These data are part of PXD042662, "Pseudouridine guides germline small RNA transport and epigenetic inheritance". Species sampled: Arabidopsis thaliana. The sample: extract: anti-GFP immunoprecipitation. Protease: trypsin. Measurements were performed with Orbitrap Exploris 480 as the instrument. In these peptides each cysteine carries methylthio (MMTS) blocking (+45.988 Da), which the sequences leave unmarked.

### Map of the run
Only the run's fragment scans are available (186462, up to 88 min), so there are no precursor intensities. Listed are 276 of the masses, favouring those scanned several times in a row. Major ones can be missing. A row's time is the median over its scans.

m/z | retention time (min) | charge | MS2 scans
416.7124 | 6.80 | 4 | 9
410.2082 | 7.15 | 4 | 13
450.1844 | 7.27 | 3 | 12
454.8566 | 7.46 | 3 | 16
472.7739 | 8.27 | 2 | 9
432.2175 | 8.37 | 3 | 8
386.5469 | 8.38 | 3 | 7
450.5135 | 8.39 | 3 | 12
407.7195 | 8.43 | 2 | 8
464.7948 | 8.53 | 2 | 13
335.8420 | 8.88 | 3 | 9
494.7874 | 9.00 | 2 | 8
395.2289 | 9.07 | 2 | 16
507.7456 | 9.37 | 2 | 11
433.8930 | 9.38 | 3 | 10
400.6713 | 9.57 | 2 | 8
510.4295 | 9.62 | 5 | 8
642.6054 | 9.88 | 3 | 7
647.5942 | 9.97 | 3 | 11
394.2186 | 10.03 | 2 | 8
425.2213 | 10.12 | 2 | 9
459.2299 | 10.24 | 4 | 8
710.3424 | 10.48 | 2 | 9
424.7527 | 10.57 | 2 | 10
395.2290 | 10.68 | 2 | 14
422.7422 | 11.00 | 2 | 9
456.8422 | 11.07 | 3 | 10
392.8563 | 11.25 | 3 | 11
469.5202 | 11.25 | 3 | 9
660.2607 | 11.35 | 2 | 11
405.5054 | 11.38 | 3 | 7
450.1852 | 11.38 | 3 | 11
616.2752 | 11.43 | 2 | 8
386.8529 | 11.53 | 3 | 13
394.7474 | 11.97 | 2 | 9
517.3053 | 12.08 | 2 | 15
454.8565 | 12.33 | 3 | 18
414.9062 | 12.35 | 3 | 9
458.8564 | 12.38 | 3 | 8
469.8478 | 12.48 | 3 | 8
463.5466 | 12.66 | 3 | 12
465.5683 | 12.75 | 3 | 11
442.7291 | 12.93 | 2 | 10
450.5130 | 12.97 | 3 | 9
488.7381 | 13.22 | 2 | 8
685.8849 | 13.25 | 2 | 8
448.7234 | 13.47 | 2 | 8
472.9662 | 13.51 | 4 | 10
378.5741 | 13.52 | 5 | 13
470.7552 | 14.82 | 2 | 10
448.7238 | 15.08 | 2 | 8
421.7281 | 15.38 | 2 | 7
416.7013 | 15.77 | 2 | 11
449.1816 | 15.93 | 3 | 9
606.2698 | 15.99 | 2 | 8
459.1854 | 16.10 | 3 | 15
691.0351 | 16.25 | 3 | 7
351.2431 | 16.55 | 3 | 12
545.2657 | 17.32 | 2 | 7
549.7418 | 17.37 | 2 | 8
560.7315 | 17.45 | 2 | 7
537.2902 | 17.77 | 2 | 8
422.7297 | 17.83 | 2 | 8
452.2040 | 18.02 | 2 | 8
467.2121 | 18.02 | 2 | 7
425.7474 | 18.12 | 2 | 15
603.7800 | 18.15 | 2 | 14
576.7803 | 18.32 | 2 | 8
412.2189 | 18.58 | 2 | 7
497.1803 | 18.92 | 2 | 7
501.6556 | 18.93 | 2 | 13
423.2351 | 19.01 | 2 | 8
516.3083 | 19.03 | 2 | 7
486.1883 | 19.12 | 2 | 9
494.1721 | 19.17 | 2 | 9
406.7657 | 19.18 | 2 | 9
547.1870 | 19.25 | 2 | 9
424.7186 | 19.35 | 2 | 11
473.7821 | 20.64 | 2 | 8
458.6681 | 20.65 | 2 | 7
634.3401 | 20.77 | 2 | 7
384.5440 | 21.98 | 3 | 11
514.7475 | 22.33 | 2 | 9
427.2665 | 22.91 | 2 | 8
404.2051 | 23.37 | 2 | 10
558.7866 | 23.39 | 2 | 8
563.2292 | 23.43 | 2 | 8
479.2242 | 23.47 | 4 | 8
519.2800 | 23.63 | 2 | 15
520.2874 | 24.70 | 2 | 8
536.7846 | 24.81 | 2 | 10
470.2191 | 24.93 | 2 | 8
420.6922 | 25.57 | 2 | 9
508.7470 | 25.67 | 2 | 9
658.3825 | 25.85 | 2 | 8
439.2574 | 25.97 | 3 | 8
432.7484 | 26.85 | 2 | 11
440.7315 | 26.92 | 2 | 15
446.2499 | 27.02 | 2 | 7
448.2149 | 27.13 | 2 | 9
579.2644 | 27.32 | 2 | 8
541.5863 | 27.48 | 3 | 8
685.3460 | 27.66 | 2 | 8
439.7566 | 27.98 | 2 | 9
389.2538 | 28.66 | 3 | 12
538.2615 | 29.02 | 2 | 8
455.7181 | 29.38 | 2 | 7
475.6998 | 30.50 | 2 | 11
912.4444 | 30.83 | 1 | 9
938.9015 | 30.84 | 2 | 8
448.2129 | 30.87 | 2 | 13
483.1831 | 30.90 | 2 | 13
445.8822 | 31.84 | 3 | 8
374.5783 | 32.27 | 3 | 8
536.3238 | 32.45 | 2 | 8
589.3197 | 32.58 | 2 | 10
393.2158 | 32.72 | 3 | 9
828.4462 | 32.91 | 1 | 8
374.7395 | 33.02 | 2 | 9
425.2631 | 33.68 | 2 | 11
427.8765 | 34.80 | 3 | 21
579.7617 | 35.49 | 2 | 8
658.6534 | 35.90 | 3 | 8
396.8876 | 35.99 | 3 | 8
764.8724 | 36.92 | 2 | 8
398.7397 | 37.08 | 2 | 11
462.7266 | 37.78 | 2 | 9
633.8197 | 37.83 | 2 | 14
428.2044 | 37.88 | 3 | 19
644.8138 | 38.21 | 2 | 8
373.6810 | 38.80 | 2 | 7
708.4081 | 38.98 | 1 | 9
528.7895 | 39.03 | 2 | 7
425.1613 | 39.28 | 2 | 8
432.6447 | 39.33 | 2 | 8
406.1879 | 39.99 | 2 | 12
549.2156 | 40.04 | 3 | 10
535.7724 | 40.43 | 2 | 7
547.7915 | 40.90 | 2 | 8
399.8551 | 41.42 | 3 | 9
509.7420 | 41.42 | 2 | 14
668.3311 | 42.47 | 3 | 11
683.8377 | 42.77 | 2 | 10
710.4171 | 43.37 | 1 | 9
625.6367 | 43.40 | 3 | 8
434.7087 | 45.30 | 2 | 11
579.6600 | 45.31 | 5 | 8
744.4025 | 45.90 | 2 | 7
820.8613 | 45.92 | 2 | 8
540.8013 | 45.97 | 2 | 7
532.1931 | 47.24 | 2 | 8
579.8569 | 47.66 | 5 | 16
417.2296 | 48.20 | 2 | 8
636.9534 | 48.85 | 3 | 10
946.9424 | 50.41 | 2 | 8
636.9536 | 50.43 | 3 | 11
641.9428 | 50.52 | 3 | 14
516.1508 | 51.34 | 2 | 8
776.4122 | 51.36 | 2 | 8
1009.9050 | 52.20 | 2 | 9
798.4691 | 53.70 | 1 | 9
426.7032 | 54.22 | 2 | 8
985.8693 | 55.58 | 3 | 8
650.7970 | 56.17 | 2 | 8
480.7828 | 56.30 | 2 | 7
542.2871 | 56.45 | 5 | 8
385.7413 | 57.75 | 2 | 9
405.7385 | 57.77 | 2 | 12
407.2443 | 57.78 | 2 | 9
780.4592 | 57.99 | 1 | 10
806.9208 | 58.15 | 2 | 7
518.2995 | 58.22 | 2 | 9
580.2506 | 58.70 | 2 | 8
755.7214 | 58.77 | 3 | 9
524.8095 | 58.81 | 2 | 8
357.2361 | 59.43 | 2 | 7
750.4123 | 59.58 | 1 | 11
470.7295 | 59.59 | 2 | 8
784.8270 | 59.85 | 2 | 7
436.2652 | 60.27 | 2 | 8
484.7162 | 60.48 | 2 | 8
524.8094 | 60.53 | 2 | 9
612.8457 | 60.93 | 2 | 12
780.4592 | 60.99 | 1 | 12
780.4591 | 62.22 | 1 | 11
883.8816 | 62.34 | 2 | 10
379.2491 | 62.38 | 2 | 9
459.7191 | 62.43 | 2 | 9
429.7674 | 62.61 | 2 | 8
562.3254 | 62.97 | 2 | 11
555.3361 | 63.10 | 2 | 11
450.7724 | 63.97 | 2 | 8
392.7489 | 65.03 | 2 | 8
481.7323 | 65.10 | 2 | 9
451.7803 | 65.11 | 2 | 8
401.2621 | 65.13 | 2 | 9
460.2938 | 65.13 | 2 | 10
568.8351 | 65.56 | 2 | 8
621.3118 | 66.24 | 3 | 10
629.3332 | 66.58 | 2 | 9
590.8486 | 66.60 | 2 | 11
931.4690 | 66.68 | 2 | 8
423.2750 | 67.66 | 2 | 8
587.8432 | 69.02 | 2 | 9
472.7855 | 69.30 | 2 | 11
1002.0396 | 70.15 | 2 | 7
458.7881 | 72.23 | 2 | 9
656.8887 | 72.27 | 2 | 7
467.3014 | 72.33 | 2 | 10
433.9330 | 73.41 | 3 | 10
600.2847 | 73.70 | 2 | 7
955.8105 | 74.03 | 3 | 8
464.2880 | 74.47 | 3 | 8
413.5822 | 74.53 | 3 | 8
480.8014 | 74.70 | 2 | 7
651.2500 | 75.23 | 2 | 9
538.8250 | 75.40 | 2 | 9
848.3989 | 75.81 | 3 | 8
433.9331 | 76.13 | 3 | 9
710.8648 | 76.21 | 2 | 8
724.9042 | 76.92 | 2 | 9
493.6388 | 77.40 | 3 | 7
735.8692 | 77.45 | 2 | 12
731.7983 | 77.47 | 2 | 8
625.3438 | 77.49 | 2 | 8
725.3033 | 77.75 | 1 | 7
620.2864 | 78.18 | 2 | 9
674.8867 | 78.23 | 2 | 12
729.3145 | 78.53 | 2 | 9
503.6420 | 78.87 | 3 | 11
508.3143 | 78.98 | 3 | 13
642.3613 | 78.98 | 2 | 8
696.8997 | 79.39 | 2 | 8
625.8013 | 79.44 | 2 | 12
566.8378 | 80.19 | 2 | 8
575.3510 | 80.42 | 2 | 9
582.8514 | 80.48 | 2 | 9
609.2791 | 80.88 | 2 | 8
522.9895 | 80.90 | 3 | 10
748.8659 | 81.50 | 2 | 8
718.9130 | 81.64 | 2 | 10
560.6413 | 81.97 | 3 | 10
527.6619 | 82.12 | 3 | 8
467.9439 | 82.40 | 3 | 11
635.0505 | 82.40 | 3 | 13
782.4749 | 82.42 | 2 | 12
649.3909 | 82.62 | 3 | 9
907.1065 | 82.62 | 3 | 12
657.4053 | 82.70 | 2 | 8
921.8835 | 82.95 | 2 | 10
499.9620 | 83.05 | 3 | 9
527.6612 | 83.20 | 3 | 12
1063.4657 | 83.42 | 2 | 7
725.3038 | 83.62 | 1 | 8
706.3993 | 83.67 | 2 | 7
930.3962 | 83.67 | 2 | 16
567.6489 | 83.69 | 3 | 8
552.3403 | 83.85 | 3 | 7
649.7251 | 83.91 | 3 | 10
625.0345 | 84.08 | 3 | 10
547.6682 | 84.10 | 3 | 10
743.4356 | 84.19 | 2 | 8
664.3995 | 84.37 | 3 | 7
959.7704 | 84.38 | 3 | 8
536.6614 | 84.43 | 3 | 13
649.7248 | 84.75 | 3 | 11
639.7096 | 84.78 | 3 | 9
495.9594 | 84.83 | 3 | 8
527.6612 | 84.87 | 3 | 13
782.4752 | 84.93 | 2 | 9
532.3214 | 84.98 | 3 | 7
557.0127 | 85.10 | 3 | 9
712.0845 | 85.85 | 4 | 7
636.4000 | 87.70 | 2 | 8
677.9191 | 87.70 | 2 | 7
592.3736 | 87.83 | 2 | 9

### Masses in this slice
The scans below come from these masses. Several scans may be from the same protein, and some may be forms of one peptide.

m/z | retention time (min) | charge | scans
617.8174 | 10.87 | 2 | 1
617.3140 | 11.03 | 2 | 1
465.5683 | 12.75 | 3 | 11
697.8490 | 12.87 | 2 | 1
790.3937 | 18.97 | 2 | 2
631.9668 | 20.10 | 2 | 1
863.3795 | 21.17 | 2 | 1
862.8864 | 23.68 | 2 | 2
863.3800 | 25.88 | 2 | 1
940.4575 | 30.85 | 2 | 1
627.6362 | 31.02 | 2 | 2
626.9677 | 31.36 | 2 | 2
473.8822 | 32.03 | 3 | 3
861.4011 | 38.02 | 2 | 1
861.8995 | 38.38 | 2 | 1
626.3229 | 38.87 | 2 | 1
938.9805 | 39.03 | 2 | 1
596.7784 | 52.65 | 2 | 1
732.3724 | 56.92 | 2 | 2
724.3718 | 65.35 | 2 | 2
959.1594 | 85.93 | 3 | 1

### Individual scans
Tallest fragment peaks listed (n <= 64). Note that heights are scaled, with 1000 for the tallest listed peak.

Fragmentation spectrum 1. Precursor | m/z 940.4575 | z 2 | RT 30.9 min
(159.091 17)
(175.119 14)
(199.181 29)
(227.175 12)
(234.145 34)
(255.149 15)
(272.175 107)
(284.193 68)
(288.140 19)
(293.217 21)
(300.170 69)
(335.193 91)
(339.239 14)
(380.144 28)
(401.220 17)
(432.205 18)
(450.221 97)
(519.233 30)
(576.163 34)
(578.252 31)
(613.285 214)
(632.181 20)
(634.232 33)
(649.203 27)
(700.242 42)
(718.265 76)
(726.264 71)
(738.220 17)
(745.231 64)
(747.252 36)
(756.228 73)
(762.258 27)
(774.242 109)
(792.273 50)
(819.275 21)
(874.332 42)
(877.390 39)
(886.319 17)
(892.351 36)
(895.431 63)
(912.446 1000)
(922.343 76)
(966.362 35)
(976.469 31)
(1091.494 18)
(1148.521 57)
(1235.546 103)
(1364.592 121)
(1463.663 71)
Peptide: ILGMVESGDVNEDESKR at M+2
Est. probability: 0.90
Annotated peaks: y1 = 175.119; a2 = 199.181; b2 = 227.175; b3 = 284.193; y8 = 976.469; y9 = 1091.494; y10 = 1148.521; y11 = 1235.546; y12 = 1364.592; y13 = 1463.663

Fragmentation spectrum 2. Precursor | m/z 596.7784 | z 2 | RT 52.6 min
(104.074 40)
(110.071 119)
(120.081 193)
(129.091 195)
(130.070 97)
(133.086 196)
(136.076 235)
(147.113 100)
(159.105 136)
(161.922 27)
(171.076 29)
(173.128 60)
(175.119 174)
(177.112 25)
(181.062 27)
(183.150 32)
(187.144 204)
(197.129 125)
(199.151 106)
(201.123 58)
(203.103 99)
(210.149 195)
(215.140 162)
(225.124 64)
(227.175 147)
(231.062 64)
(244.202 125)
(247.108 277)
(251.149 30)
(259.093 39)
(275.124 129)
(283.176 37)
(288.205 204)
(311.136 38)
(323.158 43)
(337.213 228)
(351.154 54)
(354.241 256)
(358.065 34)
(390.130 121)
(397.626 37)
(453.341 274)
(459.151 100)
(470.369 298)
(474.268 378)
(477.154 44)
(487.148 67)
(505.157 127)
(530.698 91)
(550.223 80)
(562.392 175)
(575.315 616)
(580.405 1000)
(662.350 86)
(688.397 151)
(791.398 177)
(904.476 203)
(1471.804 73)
Peptide: (-17.03)-QYDDLTGEIR
Est. probability: 0.99
Annotated peaks: Imm-Y = 136.076; y1 = 175.119; a2 = 247.108; y2 = 288.205; b3 = 390.130; y4 = 474.268; b4-H2O = 487.148; b4 = 505.157; y5 = 575.315; y6 = 688.397

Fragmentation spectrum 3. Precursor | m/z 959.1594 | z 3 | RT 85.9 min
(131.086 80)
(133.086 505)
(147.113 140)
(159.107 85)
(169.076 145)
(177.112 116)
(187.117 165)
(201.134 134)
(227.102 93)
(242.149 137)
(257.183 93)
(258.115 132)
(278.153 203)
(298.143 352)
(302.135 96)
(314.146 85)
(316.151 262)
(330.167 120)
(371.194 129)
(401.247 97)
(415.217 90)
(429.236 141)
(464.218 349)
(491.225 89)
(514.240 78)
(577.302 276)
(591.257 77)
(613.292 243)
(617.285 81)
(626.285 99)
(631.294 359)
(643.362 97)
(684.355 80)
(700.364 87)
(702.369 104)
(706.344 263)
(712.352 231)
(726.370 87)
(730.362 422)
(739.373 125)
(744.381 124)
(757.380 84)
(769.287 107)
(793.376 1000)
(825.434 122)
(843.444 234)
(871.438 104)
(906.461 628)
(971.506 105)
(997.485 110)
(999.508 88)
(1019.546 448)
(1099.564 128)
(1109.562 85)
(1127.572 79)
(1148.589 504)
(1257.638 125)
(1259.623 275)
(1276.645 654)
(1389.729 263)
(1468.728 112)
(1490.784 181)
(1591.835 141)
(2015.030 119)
Peptide: VSEISDVIQQGQTTIQELISELGEMK
Est. probability: 0.99
Annotated peaks: y1 = 147.113; internal-IQ = 242.149; y2 = 278.153; b3-H2O = 298.143; internal-SDV = 302.135; internal-QQG = 314.146; b3 = 316.151; internal-SEI = 330.167; internal-IQE = 371.194; internal-ISDV = 415.217; b4 = 429.236; y4 = 464.218; y5 = 577.302; b6 = 631.294; a7 = 702.369; y6 = 706.344; b7-H2O = 712.352; b7 = 730.362; y7 = 793.376; b8-H2O = 825.434; b8 = 843.444; y8 = 906.461; b9 = 971.506; y9 = 1019.546; b10 = 1099.564; y10 = 1148.589; y11-NH3 = 1259.623; y11 = 1276.645; y12 = 1389.729; b14-H2O = 1468.728; y13 = 1490.784; y14 = 1591.835; y18-H2O = 2015.030

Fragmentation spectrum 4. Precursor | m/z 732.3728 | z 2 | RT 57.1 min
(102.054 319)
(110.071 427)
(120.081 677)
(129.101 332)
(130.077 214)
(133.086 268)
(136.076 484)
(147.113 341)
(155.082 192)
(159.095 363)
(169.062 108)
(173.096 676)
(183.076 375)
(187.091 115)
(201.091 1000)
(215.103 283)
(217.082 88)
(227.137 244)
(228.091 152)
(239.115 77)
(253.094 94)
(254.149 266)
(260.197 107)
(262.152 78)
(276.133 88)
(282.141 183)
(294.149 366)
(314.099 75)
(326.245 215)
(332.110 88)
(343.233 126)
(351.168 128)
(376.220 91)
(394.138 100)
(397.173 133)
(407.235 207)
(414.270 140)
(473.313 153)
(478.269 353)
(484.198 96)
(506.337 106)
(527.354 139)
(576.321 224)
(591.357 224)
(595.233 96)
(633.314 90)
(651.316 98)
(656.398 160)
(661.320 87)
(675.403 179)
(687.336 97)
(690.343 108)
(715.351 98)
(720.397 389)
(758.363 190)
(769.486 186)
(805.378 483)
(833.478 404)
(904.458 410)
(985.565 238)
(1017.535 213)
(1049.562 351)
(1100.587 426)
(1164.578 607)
Peptide: EAVDSELELALM(+15.99)K
Est. probability: 0.90
Annotated peaks: a1 = 102.054; y1 = 147.113; b2-H2O = 183.076; b2 = 201.091; b3-H2O = 282.141; y2 = 294.149; internal-DSE-H2O = 314.099; internal-DSE = 332.110; y3-CH4SO = 343.233; b4-H2O = 397.173; y3 = 407.235; y4-CH4SO = 414.270; y4 = 478.269; b5-H2O = 484.198; y5-CH4SO = 527.354; y5 = 591.357; y6-CH4SO = 656.398; y6 = 720.397; y7-CH4SO = 769.486; y7 = 833.478; y9-CH4SO = 985.565; y9 = 1049.562; y10-CH4SO = 1100.587; y10 = 1164.578

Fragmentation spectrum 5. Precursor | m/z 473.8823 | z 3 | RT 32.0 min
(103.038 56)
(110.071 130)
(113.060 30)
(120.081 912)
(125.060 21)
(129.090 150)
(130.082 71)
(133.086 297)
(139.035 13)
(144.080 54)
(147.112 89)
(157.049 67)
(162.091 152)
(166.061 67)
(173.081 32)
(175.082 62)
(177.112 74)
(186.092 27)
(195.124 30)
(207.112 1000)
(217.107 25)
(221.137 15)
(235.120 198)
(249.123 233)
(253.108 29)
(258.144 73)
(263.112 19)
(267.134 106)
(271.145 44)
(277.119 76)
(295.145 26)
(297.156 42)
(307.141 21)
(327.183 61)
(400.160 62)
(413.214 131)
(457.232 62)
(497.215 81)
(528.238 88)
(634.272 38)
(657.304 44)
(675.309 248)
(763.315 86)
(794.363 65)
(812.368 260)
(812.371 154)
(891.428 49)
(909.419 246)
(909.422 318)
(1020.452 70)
Peptide: SFFEPHFDHEK
Est. probability: 0.99
Annotated peaks: Imm-H = 110.071; Imm-F = 120.081; y1 = 147.112; y3++ = 207.112; internal-PH = 235.120; internal-FE-CO = 249.123; y2-H2O = 258.144; internal-FE = 277.119; internal-FF = 295.145; internal-HFD = 400.160; y3 = 413.214; internal-PHFD = 497.215; y4 = 528.238; internal-PHFDH = 634.272; y5-H2O = 657.304; y5 = 675.309; internal-PHFDHE = 763.315; y6-H2O = 794.363; y6 = 812.368; y7 = 909.422; y8-H2O = 1020.452

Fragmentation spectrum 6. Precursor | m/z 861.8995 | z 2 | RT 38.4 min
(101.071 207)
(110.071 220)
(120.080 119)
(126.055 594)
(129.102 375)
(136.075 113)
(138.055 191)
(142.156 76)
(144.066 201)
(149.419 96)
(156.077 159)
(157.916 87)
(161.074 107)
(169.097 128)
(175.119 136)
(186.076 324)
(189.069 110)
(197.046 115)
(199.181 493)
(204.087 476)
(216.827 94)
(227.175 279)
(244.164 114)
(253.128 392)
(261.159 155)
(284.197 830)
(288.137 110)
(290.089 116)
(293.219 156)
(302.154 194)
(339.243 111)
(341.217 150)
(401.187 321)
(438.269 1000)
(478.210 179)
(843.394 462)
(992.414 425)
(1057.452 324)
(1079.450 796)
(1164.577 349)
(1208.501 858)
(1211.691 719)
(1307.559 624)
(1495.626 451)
Peptide: ILGMVESGDVNEDESK at M+1
Est. probability: 0.90
Annotated peaks: y1-H2O = 129.102; a2 = 199.181; b2 = 227.175; b3 = 284.197; internal-GMV = 288.137; internal-LGM = 302.154; y4 = 478.210; y9 = 992.414; y10 = 1079.450; y11 = 1208.501; y12 = 1307.559; y14 = 1495.626

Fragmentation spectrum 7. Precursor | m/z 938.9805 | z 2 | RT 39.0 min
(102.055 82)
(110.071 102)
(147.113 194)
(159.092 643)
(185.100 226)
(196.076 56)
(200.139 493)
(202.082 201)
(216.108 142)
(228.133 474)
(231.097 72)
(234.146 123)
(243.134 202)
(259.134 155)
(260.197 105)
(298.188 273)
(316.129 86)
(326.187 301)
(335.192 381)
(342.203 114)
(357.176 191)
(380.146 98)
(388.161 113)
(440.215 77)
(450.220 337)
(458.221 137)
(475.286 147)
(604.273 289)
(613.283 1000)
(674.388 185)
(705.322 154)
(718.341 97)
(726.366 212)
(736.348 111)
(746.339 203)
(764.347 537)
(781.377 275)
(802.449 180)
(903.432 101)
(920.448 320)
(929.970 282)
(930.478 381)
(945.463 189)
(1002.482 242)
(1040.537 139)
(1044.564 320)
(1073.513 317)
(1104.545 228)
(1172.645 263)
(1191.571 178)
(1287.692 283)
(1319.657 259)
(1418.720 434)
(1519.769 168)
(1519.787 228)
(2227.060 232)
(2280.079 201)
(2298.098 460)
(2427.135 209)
Peptide: NLETMDKLEQAQNTIK at M+1
Est. probability: 0.99
Annotated peaks: Imm-E = 102.055; y1 = 147.113; a2 = 200.139; b2 = 228.133; y2 = 260.197; b3 = 357.176; b4-H2O = 440.215; b4 = 458.221; y4 = 475.286; y6 = 674.388; y7 = 802.449; prec-NH3++ = 929.970; prec-NH3++ 13C = 930.478; b8 = 945.463; y9 = 1044.564; y10 = 1172.645; y11 = 1287.692; y12 = 1418.720; y13 = 1519.787

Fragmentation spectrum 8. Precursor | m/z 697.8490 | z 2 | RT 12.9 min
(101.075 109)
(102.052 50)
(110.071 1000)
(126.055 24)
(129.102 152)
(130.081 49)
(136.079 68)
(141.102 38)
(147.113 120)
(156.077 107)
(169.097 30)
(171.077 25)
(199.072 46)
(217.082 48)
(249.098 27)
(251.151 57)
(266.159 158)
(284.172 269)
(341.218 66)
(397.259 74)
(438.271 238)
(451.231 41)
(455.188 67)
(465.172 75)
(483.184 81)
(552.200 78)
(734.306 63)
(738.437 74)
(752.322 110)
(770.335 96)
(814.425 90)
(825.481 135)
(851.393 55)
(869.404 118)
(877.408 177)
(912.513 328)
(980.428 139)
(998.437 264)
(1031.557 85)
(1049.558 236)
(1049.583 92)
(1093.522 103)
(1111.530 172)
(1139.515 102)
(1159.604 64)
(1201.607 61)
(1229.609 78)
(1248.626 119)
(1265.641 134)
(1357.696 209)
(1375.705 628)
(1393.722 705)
Peptide: ESEHSSLVELHK
Est. probability: 0.99
Annotated peaks: Imm-H = 110.071; y1-H2O = 129.102; y1 = 147.113; b2-H2O = 199.072; b2 = 217.082; internal-LH = 251.151; y2-H2O = 266.159; y2 = 284.172; y3 = 397.259; a4 = 455.188; b4-H2O = 465.172; b4 = 483.184; b5-H2O = 552.200; y6 = 738.437; b7-H2O = 752.322; b7 = 770.335; y7 = 825.481; b8-H2O = 851.393; b8 = 869.404; y8 = 912.513; b9-H2O = 980.428; b9 = 998.437; y9-H2O = 1031.557; y9 = 1049.583; b10-H2O = 1093.522; b10 = 1111.530; y11-NH3 = 1248.626; y11 = 1265.641

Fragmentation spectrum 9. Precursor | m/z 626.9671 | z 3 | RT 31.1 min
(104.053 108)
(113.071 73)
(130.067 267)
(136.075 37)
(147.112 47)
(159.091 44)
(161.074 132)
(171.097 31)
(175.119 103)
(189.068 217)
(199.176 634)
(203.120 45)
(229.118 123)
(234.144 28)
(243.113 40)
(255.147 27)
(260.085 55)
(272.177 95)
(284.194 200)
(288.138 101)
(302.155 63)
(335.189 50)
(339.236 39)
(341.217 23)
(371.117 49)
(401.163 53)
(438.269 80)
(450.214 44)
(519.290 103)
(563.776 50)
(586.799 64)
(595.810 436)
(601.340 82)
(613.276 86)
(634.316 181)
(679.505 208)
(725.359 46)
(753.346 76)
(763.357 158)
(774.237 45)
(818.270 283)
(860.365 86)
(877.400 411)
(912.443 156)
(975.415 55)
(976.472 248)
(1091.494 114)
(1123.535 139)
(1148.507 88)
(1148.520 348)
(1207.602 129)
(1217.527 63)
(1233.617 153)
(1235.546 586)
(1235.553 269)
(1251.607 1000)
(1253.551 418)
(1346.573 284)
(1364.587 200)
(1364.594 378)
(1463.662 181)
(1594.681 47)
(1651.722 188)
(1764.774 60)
Peptide: ILGMVESGDVNEDESKR at M+1
Est. probability: 0.99
Annotated peaks: Imm-M = 104.053; y1 = 175.119; b3 = 284.194; internal-GMV = 288.138; internal-LGM = 302.155; y4 = 519.290; y5 = 634.316; y6 = 763.357; y7-NH3 = 860.365; y7 = 877.400; y8 = 976.472; y9 = 1091.494; y10 = 1148.520; y11-H2O = 1217.527; y11 = 1235.553; y12-H2O = 1346.573; y12 = 1364.594; y13 = 1463.662; y15 = 1651.722

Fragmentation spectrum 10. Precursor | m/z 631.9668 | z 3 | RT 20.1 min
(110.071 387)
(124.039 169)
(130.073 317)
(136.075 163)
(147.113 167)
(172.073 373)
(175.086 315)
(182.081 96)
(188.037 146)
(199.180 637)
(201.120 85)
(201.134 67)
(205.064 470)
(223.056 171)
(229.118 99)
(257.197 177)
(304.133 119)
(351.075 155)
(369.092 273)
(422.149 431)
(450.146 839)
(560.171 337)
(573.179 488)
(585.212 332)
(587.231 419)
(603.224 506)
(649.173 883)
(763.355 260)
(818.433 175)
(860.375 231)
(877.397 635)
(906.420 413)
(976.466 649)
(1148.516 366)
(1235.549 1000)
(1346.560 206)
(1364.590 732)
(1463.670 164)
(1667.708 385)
Peptide: ILGM(+15.99)VESGDVNEDESKR
Est. probability: 0.99
Annotated peaks: a2 = 199.180; internal-GM(+15.99)V = 304.133; y6 = 763.355; y7 = 877.397; y8 = 976.466; y10 = 1148.516; y11 = 1235.549; y12 = 1364.590; y13 = 1463.670; y15 = 1667.708

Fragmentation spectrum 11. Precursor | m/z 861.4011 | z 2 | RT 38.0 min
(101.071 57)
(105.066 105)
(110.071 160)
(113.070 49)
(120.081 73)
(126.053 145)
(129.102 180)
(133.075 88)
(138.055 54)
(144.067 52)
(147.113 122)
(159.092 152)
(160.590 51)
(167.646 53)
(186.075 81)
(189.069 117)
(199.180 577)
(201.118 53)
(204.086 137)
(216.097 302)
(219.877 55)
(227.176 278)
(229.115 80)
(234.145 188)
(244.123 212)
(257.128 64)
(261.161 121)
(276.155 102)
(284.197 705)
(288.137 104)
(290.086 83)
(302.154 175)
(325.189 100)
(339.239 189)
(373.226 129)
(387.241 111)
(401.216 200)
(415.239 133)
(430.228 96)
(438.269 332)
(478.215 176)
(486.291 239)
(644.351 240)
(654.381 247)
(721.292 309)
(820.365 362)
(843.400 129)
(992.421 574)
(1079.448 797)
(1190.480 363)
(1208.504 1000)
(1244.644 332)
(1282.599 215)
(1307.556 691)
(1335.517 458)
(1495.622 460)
Peptide: ILGMVESGDVNEDESK
Est. probability: 0.99
Annotated peaks: y1-H2O = 129.102; y1 = 147.113; internal-GM = 189.069; a2 = 199.180; b2 = 227.176; y2 = 234.145; b3 = 284.197; internal-GMV = 288.137; internal-LGM = 302.154; a4 = 387.241; b4 = 415.239; y4 = 478.215; y6 = 721.292; y7 = 820.365; y9 = 992.421; y10 = 1079.448; y11-H2O = 1190.480; y11 = 1208.504; y12 = 1307.556; y14 = 1495.622

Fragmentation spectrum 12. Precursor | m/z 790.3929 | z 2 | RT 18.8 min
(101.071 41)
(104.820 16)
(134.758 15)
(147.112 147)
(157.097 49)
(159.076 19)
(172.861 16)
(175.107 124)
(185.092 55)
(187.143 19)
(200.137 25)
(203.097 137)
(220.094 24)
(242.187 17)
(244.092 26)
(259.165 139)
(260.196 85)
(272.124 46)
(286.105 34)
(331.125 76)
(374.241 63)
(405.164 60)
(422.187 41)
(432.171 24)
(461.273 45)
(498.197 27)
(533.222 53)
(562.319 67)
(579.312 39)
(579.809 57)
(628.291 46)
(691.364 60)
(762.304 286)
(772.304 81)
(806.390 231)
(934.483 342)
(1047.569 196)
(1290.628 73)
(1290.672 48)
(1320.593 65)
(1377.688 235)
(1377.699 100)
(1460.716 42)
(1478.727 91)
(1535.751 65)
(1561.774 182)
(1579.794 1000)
Peptide: TTSDQLKDETSNLK
Est. probability: 0.99
Annotated peaks: Imm-Q = 101.071; y1 = 147.112; a2 = 175.107; b2-H2O = 185.092; y2-H2O = 242.187; internal-DQ = 244.092; y2 = 260.196; b3-H2O = 272.124; internal-SDQ = 331.125; y3 = 374.241; b4 = 405.164; internal-TSDQ = 432.171; y4 = 461.273; b5 = 533.222; y5 = 562.319; y10-H2O++ = 579.312; y10-NH3++ = 579.809; b6-H2O = 628.291; y6 = 691.364; y7 = 806.390; y8 = 934.483; y9 = 1047.569; y11 = 1290.672; b12 = 1320.593; y12 = 1377.688; y13-H2O = 1460.716; y13 = 1478.727

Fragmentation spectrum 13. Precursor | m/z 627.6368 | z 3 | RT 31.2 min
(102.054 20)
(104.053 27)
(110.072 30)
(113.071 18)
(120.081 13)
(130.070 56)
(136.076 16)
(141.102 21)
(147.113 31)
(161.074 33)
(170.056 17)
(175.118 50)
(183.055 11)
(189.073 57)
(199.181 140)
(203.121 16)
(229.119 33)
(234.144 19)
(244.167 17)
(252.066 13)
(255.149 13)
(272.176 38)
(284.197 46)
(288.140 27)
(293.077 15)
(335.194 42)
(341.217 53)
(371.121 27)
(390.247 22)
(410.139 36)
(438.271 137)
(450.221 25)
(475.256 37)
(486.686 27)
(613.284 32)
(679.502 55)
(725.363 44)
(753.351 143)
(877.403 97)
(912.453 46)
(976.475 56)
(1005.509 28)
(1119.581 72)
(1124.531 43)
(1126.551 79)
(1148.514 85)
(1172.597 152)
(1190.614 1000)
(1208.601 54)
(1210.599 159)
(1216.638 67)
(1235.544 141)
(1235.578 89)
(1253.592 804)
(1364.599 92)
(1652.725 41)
Peptide: ILGMVESGDVNEDESKR at M+3
Est. probability: 0.99
Annotated peaks: Imm-E = 102.054; Imm-M = 104.053; y1 = 175.118; a2 = 199.181; b3 = 284.197; y3 = 390.247; y7 = 877.403; y8 = 976.475; y10 = 1148.514; y11 = 1235.544; y12 = 1364.599

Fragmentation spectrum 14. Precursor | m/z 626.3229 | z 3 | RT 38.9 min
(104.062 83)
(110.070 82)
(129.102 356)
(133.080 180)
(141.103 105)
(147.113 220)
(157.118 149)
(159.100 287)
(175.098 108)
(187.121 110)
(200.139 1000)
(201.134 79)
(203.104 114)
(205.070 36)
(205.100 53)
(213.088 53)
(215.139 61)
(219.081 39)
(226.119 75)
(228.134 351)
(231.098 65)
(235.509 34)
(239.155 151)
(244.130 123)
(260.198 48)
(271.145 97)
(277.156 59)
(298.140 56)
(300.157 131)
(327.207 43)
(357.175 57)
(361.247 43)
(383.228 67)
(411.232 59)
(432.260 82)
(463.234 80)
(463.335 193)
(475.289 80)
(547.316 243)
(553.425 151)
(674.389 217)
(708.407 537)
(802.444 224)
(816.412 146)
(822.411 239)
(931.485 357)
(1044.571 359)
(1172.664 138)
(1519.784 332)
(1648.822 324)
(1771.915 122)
Peptide: NLETMDKLEQAQNTIK at M+1
Est. probability: 0.99
Annotated peaks: y1-H2O = 129.102; y1 = 147.113; a2 = 200.139; internal-ET-CO = 203.104; internal-ET-H2O = 213.088; internal-TI = 215.139; b2 = 228.134; internal-ET = 231.098; internal-DK = 244.130; y2 = 260.198; b3 = 357.175; y3 = 361.247; y4 = 475.289; y6 = 674.389; y7 = 802.444; y14-NH3++ = 816.412; y8 = 931.485; y9 = 1044.571; y10 = 1172.664; y13 = 1519.784; y14 = 1648.822

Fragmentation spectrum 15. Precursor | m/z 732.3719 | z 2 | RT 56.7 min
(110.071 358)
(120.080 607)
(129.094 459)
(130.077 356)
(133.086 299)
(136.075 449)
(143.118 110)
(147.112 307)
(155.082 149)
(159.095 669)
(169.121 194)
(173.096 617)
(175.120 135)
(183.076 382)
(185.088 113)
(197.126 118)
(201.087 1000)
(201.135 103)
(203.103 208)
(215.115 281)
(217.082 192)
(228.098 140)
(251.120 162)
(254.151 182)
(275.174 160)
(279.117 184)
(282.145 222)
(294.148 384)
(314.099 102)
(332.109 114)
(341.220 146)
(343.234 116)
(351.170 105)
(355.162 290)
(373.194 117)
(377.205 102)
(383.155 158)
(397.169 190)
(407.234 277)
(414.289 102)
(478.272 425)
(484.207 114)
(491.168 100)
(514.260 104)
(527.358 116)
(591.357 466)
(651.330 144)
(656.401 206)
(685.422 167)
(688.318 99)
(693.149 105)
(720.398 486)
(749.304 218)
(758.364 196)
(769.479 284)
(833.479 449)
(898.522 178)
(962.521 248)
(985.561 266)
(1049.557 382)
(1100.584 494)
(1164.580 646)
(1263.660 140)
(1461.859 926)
The same precursor as scan 4 and at about the same time. Shared peaks include that scan's y2, y3, y4, y5, y6, y7, y9 and y10.
Peptide: EAVDSELELALM(+15.99)K
Est. probability: 0.99
Annotated peaks: y1 = 147.112; b2-H2O = 183.076; b2 = 201.087; b3-H2O = 282.145; y2 = 294.148; internal-DSE-H2O = 314.099; internal-DSE = 332.109; y3-CH4SO = 343.234; b4-H2O = 397.169; y3 = 407.234; y4 = 478.272; b5-H2O = 484.207; y5-CH4SO = 527.358; y5 = 591.357; y6-CH4SO = 656.401; y6 = 720.398; y7-CH4SO = 769.479; y7 = 833.479; y8-CH4SO = 898.522; y8 = 962.521; y9-CH4SO = 985.561; y9 = 1049.557; y10-CH4SO = 1100.584; y10 = 1164.580; y11 = 1263.660

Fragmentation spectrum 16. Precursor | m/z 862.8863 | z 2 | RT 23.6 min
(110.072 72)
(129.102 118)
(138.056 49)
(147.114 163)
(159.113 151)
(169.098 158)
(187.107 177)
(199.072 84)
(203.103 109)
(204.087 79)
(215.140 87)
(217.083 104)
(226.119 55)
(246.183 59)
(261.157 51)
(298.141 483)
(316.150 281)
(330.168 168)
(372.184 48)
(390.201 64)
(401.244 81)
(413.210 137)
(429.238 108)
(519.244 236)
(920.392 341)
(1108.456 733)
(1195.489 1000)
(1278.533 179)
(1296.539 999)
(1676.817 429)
Peptide: VSELTSGMNSAEEENK
Est. probability: 0.99
Annotated peaks: y1-H2O = 129.102; y1 = 147.114; a2 = 159.113; b2-H2O = 169.098; b2 = 187.107; internal-SE-H2O = 199.072; internal-LT = 215.140; internal-SE = 217.083; y2 = 261.157; b3-H2O = 298.141; b3 = 316.150; internal-SEL = 330.168; y3-H2O = 372.184; y3 = 390.201; b4 = 429.238; y4 = 519.244; y8 = 920.392; y10 = 1108.456; y11 = 1195.489; y12-H2O = 1278.533; y12 = 1296.539

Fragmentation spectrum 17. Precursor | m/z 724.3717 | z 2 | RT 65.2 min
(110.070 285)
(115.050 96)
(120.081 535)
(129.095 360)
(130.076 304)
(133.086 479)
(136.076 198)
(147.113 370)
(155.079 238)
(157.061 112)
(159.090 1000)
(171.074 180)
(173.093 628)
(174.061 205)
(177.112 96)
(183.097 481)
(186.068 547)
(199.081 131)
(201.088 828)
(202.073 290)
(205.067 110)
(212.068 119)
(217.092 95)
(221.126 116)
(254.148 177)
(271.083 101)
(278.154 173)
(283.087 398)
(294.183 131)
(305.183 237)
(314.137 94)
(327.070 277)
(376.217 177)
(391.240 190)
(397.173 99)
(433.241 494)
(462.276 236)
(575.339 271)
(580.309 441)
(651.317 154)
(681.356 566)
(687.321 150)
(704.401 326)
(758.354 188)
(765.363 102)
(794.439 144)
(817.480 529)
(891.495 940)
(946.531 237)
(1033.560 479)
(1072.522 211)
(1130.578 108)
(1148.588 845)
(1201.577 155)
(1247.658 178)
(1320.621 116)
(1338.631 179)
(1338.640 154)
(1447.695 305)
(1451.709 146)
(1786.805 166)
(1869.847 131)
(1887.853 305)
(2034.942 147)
Against scan 15, the neutral mass is about 16.00 Da lighter. Shared peaks include that scan's b2 and y1. Shifted by that mass: scan 15's y2 to 278.154, y3 to 391.240, y4 to 462.276, y6 to 704.401, y7 to 817.480.
Peptide: EAVDSELELALMK
Est. probability: 0.99
Annotated peaks: y1 = 147.113; a2 = 173.093; b2 = 201.088; y2 = 278.154; y3 = 391.240; b4-H2O = 397.173; y4 = 462.276; y6 = 704.401; y7 = 817.480; y8 = 946.531; y9 = 1033.560; y10-H2O = 1130.578; y10 = 1148.588; y11 = 1247.658

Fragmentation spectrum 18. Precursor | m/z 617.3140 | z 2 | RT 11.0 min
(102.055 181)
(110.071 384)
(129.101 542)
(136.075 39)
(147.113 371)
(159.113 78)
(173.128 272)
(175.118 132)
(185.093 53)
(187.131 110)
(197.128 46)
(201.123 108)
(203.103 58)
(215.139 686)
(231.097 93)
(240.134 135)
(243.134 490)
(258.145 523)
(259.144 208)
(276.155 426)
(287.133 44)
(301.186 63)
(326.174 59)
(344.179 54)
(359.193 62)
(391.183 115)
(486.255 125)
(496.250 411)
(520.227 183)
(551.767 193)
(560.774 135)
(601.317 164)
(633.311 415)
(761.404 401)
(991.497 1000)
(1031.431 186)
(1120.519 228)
Peptide: LETEKLEDEK
Est. probability: 0.99
Annotated peaks: Imm-E = 102.055; y1-H2O = 129.101; y1 = 147.113; internal-ET-CO = 203.103; a2 = 215.139; internal-ET = 231.097; b2 = 243.134; y2-H2O = 258.145; y2 = 276.155; b3-H2O = 326.174; b3 = 344.179; internal-TEK = 359.193; y3 = 391.183; internal-KLED = 486.255; y8++ = 496.250; y4 = 520.227; y9-H2O++ = 551.767; y9++ = 560.774; b5 = 601.317; y5 = 633.311; y6 = 761.404; y8 = 991.497

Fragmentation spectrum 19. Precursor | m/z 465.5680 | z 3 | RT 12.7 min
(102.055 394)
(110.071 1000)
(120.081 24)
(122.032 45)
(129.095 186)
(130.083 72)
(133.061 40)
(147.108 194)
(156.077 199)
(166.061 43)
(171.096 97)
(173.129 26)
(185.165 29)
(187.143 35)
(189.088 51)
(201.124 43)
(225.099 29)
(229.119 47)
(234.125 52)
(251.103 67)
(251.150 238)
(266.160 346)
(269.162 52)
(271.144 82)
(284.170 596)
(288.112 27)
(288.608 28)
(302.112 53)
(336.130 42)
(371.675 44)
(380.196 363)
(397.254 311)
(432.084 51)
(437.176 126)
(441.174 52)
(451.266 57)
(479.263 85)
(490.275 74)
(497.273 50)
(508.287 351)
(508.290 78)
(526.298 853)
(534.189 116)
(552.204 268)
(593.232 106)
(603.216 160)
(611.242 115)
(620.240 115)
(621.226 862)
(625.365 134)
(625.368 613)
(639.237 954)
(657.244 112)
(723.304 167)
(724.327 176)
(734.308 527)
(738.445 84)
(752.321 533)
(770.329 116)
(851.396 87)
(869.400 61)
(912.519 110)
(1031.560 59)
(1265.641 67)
Same neutral mass as scan 8, in a different charge state and at about the same time. Recurring here: that scan's b7, b8, y2, y3, y6, y8 and y11.
Peptide: ESEHSSLVELHK
Est. probability: 0.99
Annotated peaks: a1 = 102.055; Imm-H = 110.071; internal-SL-CO = 173.129; a2 = 189.088; internal-SL = 201.124; internal-HS = 225.099; internal-VE = 229.119; internal-LH = 251.150; y2-H2O = 266.160; y2 = 284.170; y3 = 397.254; internal-SEHS = 441.174; y4-H2O = 508.287; y4 = 526.298; b5-H2O = 552.204; y5 = 625.368; b6-H2O = 639.237; b6 = 657.244; y6 = 738.445; b7-H2O = 752.321; b7 = 770.329; b8-H2O = 851.396; b8 = 869.400; y8 = 912.519; y9-H2O = 1031.560; y11 = 1265.641

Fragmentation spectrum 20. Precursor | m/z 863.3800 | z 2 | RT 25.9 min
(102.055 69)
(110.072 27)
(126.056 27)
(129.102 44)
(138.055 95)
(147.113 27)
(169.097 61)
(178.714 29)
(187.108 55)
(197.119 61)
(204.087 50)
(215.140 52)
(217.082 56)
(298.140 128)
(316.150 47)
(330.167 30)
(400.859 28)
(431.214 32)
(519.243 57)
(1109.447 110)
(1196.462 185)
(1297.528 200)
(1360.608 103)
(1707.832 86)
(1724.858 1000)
Relative to scan 16, the neutral mass is about 0.99 Da heavier. The peaks in common include scan 16's b2, b3, y1 and y4. Moved by the same mass: scan 16's y10 to 1109.447, y11 to 1196.462, y12 to 1297.528.
Peptide: VSELTSGMN(+0.98)SAEEENK
Est. probability: 0.75
Annotated peaks: Imm-E = 102.055; y1-H2O = 129.102; y1 = 147.113; b2-H2O = 169.097; b2 = 187.108; b3-H2O = 298.140; b3 = 316.150; internal-SEL = 330.167; internal-SELT = 431.214; y4 = 519.243; y10 = 1109.447; y11 = 1196.462; y12 = 1297.528

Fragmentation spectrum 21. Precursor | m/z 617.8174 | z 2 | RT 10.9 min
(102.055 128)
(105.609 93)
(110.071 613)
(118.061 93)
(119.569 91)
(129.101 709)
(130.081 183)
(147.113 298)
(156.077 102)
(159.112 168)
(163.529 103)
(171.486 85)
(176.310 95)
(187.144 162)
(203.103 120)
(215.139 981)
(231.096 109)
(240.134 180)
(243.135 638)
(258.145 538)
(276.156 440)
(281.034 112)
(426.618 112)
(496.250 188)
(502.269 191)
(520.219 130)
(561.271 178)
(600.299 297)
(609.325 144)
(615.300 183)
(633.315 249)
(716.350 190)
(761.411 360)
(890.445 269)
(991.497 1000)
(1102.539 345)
Peptide: LETEKLEDEK at M+1
Est. probability: 0.99
Annotated peaks: Imm-E = 102.055; y1-H2O = 129.101; y1 = 147.113; a2 = 215.139; b2 = 243.135; y2-H2O = 258.145; y2 = 276.156; y8++ = 496.250; y4 = 520.219; y5-H2O = 615.300; y5 = 633.315; y6 = 761.411; y7 = 890.445; y8 = 991.497; y9-H2O = 1102.539

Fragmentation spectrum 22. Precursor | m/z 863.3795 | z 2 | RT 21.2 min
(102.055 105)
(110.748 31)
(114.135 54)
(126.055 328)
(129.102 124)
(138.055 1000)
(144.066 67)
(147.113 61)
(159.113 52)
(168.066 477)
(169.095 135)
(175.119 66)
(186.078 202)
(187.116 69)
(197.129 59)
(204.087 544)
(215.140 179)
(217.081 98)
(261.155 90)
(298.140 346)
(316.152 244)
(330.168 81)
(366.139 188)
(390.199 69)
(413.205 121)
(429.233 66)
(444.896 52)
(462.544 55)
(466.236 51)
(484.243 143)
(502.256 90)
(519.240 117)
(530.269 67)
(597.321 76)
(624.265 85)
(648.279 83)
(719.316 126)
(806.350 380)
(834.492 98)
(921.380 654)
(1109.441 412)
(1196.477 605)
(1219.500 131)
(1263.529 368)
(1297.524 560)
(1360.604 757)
Relative to scan 16, this peptide measures about 0.99 Da heavier. Recurring here: that scan's b3, b4, y1, y2, y3 and y4. Moved by the same mass: that scan's y8 to 921.380, y10 to 1109.441, y11 to 1196.477, y12 to 1297.524.
Peptide: VSELTSGMN(+0.98)SAEEENK
Est. probability: 0.99
Annotated peaks: Imm-E = 102.055; y1-H2O = 129.102; y1 = 147.113; a2 = 159.113; b2-H2O = 169.095; internal-LT-H2O = 197.129; internal-LT = 215.140; internal-SE = 217.081; y2 = 261.155; b3-H2O = 298.140; b3 = 316.152; internal-SEL = 330.168; y3 = 390.199; b4 = 429.233; y4 = 519.240; y5 = 648.279; y6 = 719.316; y7 = 806.350; y8 = 921.380; y10 = 1109.441; y11 = 1196.477; y12 = 1297.524

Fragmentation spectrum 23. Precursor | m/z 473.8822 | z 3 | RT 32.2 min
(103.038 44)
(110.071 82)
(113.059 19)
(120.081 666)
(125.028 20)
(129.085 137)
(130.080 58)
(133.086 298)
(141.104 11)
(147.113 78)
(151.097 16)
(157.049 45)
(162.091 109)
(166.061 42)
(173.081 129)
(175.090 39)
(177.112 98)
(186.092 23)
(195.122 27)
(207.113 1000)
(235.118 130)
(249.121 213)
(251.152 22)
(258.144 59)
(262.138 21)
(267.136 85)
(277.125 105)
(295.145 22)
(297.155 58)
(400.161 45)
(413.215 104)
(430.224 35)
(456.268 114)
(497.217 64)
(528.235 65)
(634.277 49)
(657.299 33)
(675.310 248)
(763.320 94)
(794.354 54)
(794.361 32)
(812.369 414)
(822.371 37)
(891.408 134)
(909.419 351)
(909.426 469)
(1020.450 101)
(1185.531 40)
The same precursor as scan 5 and at about the same time. Shared peaks include scan 5's y1, y3, y3++, y4, y5, y6 and y7.
Peptide: SFFEPHFDHEK
Est. probability: 0.99
Annotated peaks: Imm-H = 110.071; Imm-F = 120.081; y1 = 147.113; y3++ = 207.113; internal-PH = 235.118; y2-H2O = 258.144; internal-FF = 295.145; internal-HFD = 400.161; y3 = 413.215; internal-PHFD = 497.217; y4 = 528.235; internal-PHFDH = 634.277; y5-H2O = 657.299; y5 = 675.310; internal-PHFDHE = 763.320; y6-H2O = 794.361; y6 = 812.369; y7-H2O = 891.408; y7 = 909.419; y8-H2O = 1020.450; y9 = 1185.531

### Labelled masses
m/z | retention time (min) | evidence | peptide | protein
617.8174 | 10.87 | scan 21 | LETEKLEDEK at M+1 | CIP1
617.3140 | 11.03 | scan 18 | LETEKLEDEK | CIP1
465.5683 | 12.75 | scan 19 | ESEHSSLVELHK | CIP1
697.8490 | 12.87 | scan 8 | ESEHSSLVELHK | CIP1
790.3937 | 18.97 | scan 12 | TTSDQLKDETSNLK | CIP1
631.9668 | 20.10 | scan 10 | ILGM(+15.99)VESGDVNEDESKR | a variant or close relative of CIP1
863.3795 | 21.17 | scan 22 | VSELTSGMN(+0.98)SAEEENK | CIP1
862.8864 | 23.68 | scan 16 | VSELTSGMNSAEEENK | CIP1
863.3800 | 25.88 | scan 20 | VSELTSGMN(+0.98)SAEEENK (uncertain) | CIP1, if the peptide is right
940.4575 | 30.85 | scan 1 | ILGMVESGDVNEDESKR at M+2 | a variant or close relative of CIP1
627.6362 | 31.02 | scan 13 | ILGMVESGDVNEDESKR at M+3 | a variant or close relative of CIP1
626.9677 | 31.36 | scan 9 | ILGMVESGDVNEDESKR at M+1 | a variant or close relative of CIP1
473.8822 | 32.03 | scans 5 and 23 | SFFEPHFDHEK | CIP1
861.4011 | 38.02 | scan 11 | ILGMVESGDVNEDESK | a variant or close relative of CIP1
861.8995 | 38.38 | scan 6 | ILGMVESGDVNEDESK at M+1 | a variant or close relative of CIP1
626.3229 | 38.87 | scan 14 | NLETMDKLEQAQNTIK at M+1 | a variant or close relative of CIP1
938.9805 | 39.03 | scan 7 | NLETMDKLEQAQNTIK at M+1 | a variant or close relative of CIP1
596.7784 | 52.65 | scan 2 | (-17.03)-QYDDLTGEIR | CIP1
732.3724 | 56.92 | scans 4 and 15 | EAVDSELELALM(+15.99)K | CIP1
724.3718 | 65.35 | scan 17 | EAVDSELELALMK | CIP1
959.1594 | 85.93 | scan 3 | VSEISDVIQQGQTTIQELISELGEMK | CIP1

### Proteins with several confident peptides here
- Scans 1, 2, 3, 4, 5, 6, 7, 8, 9, 10, 11, 12, 13, 14, 15, 16, 17, 18, 19, 21, 22 and 23: 11 peptides of COP1-interactive protein 1 (CIP1, F4JZY1) or of its close relatives. Scan 20 may belong here too.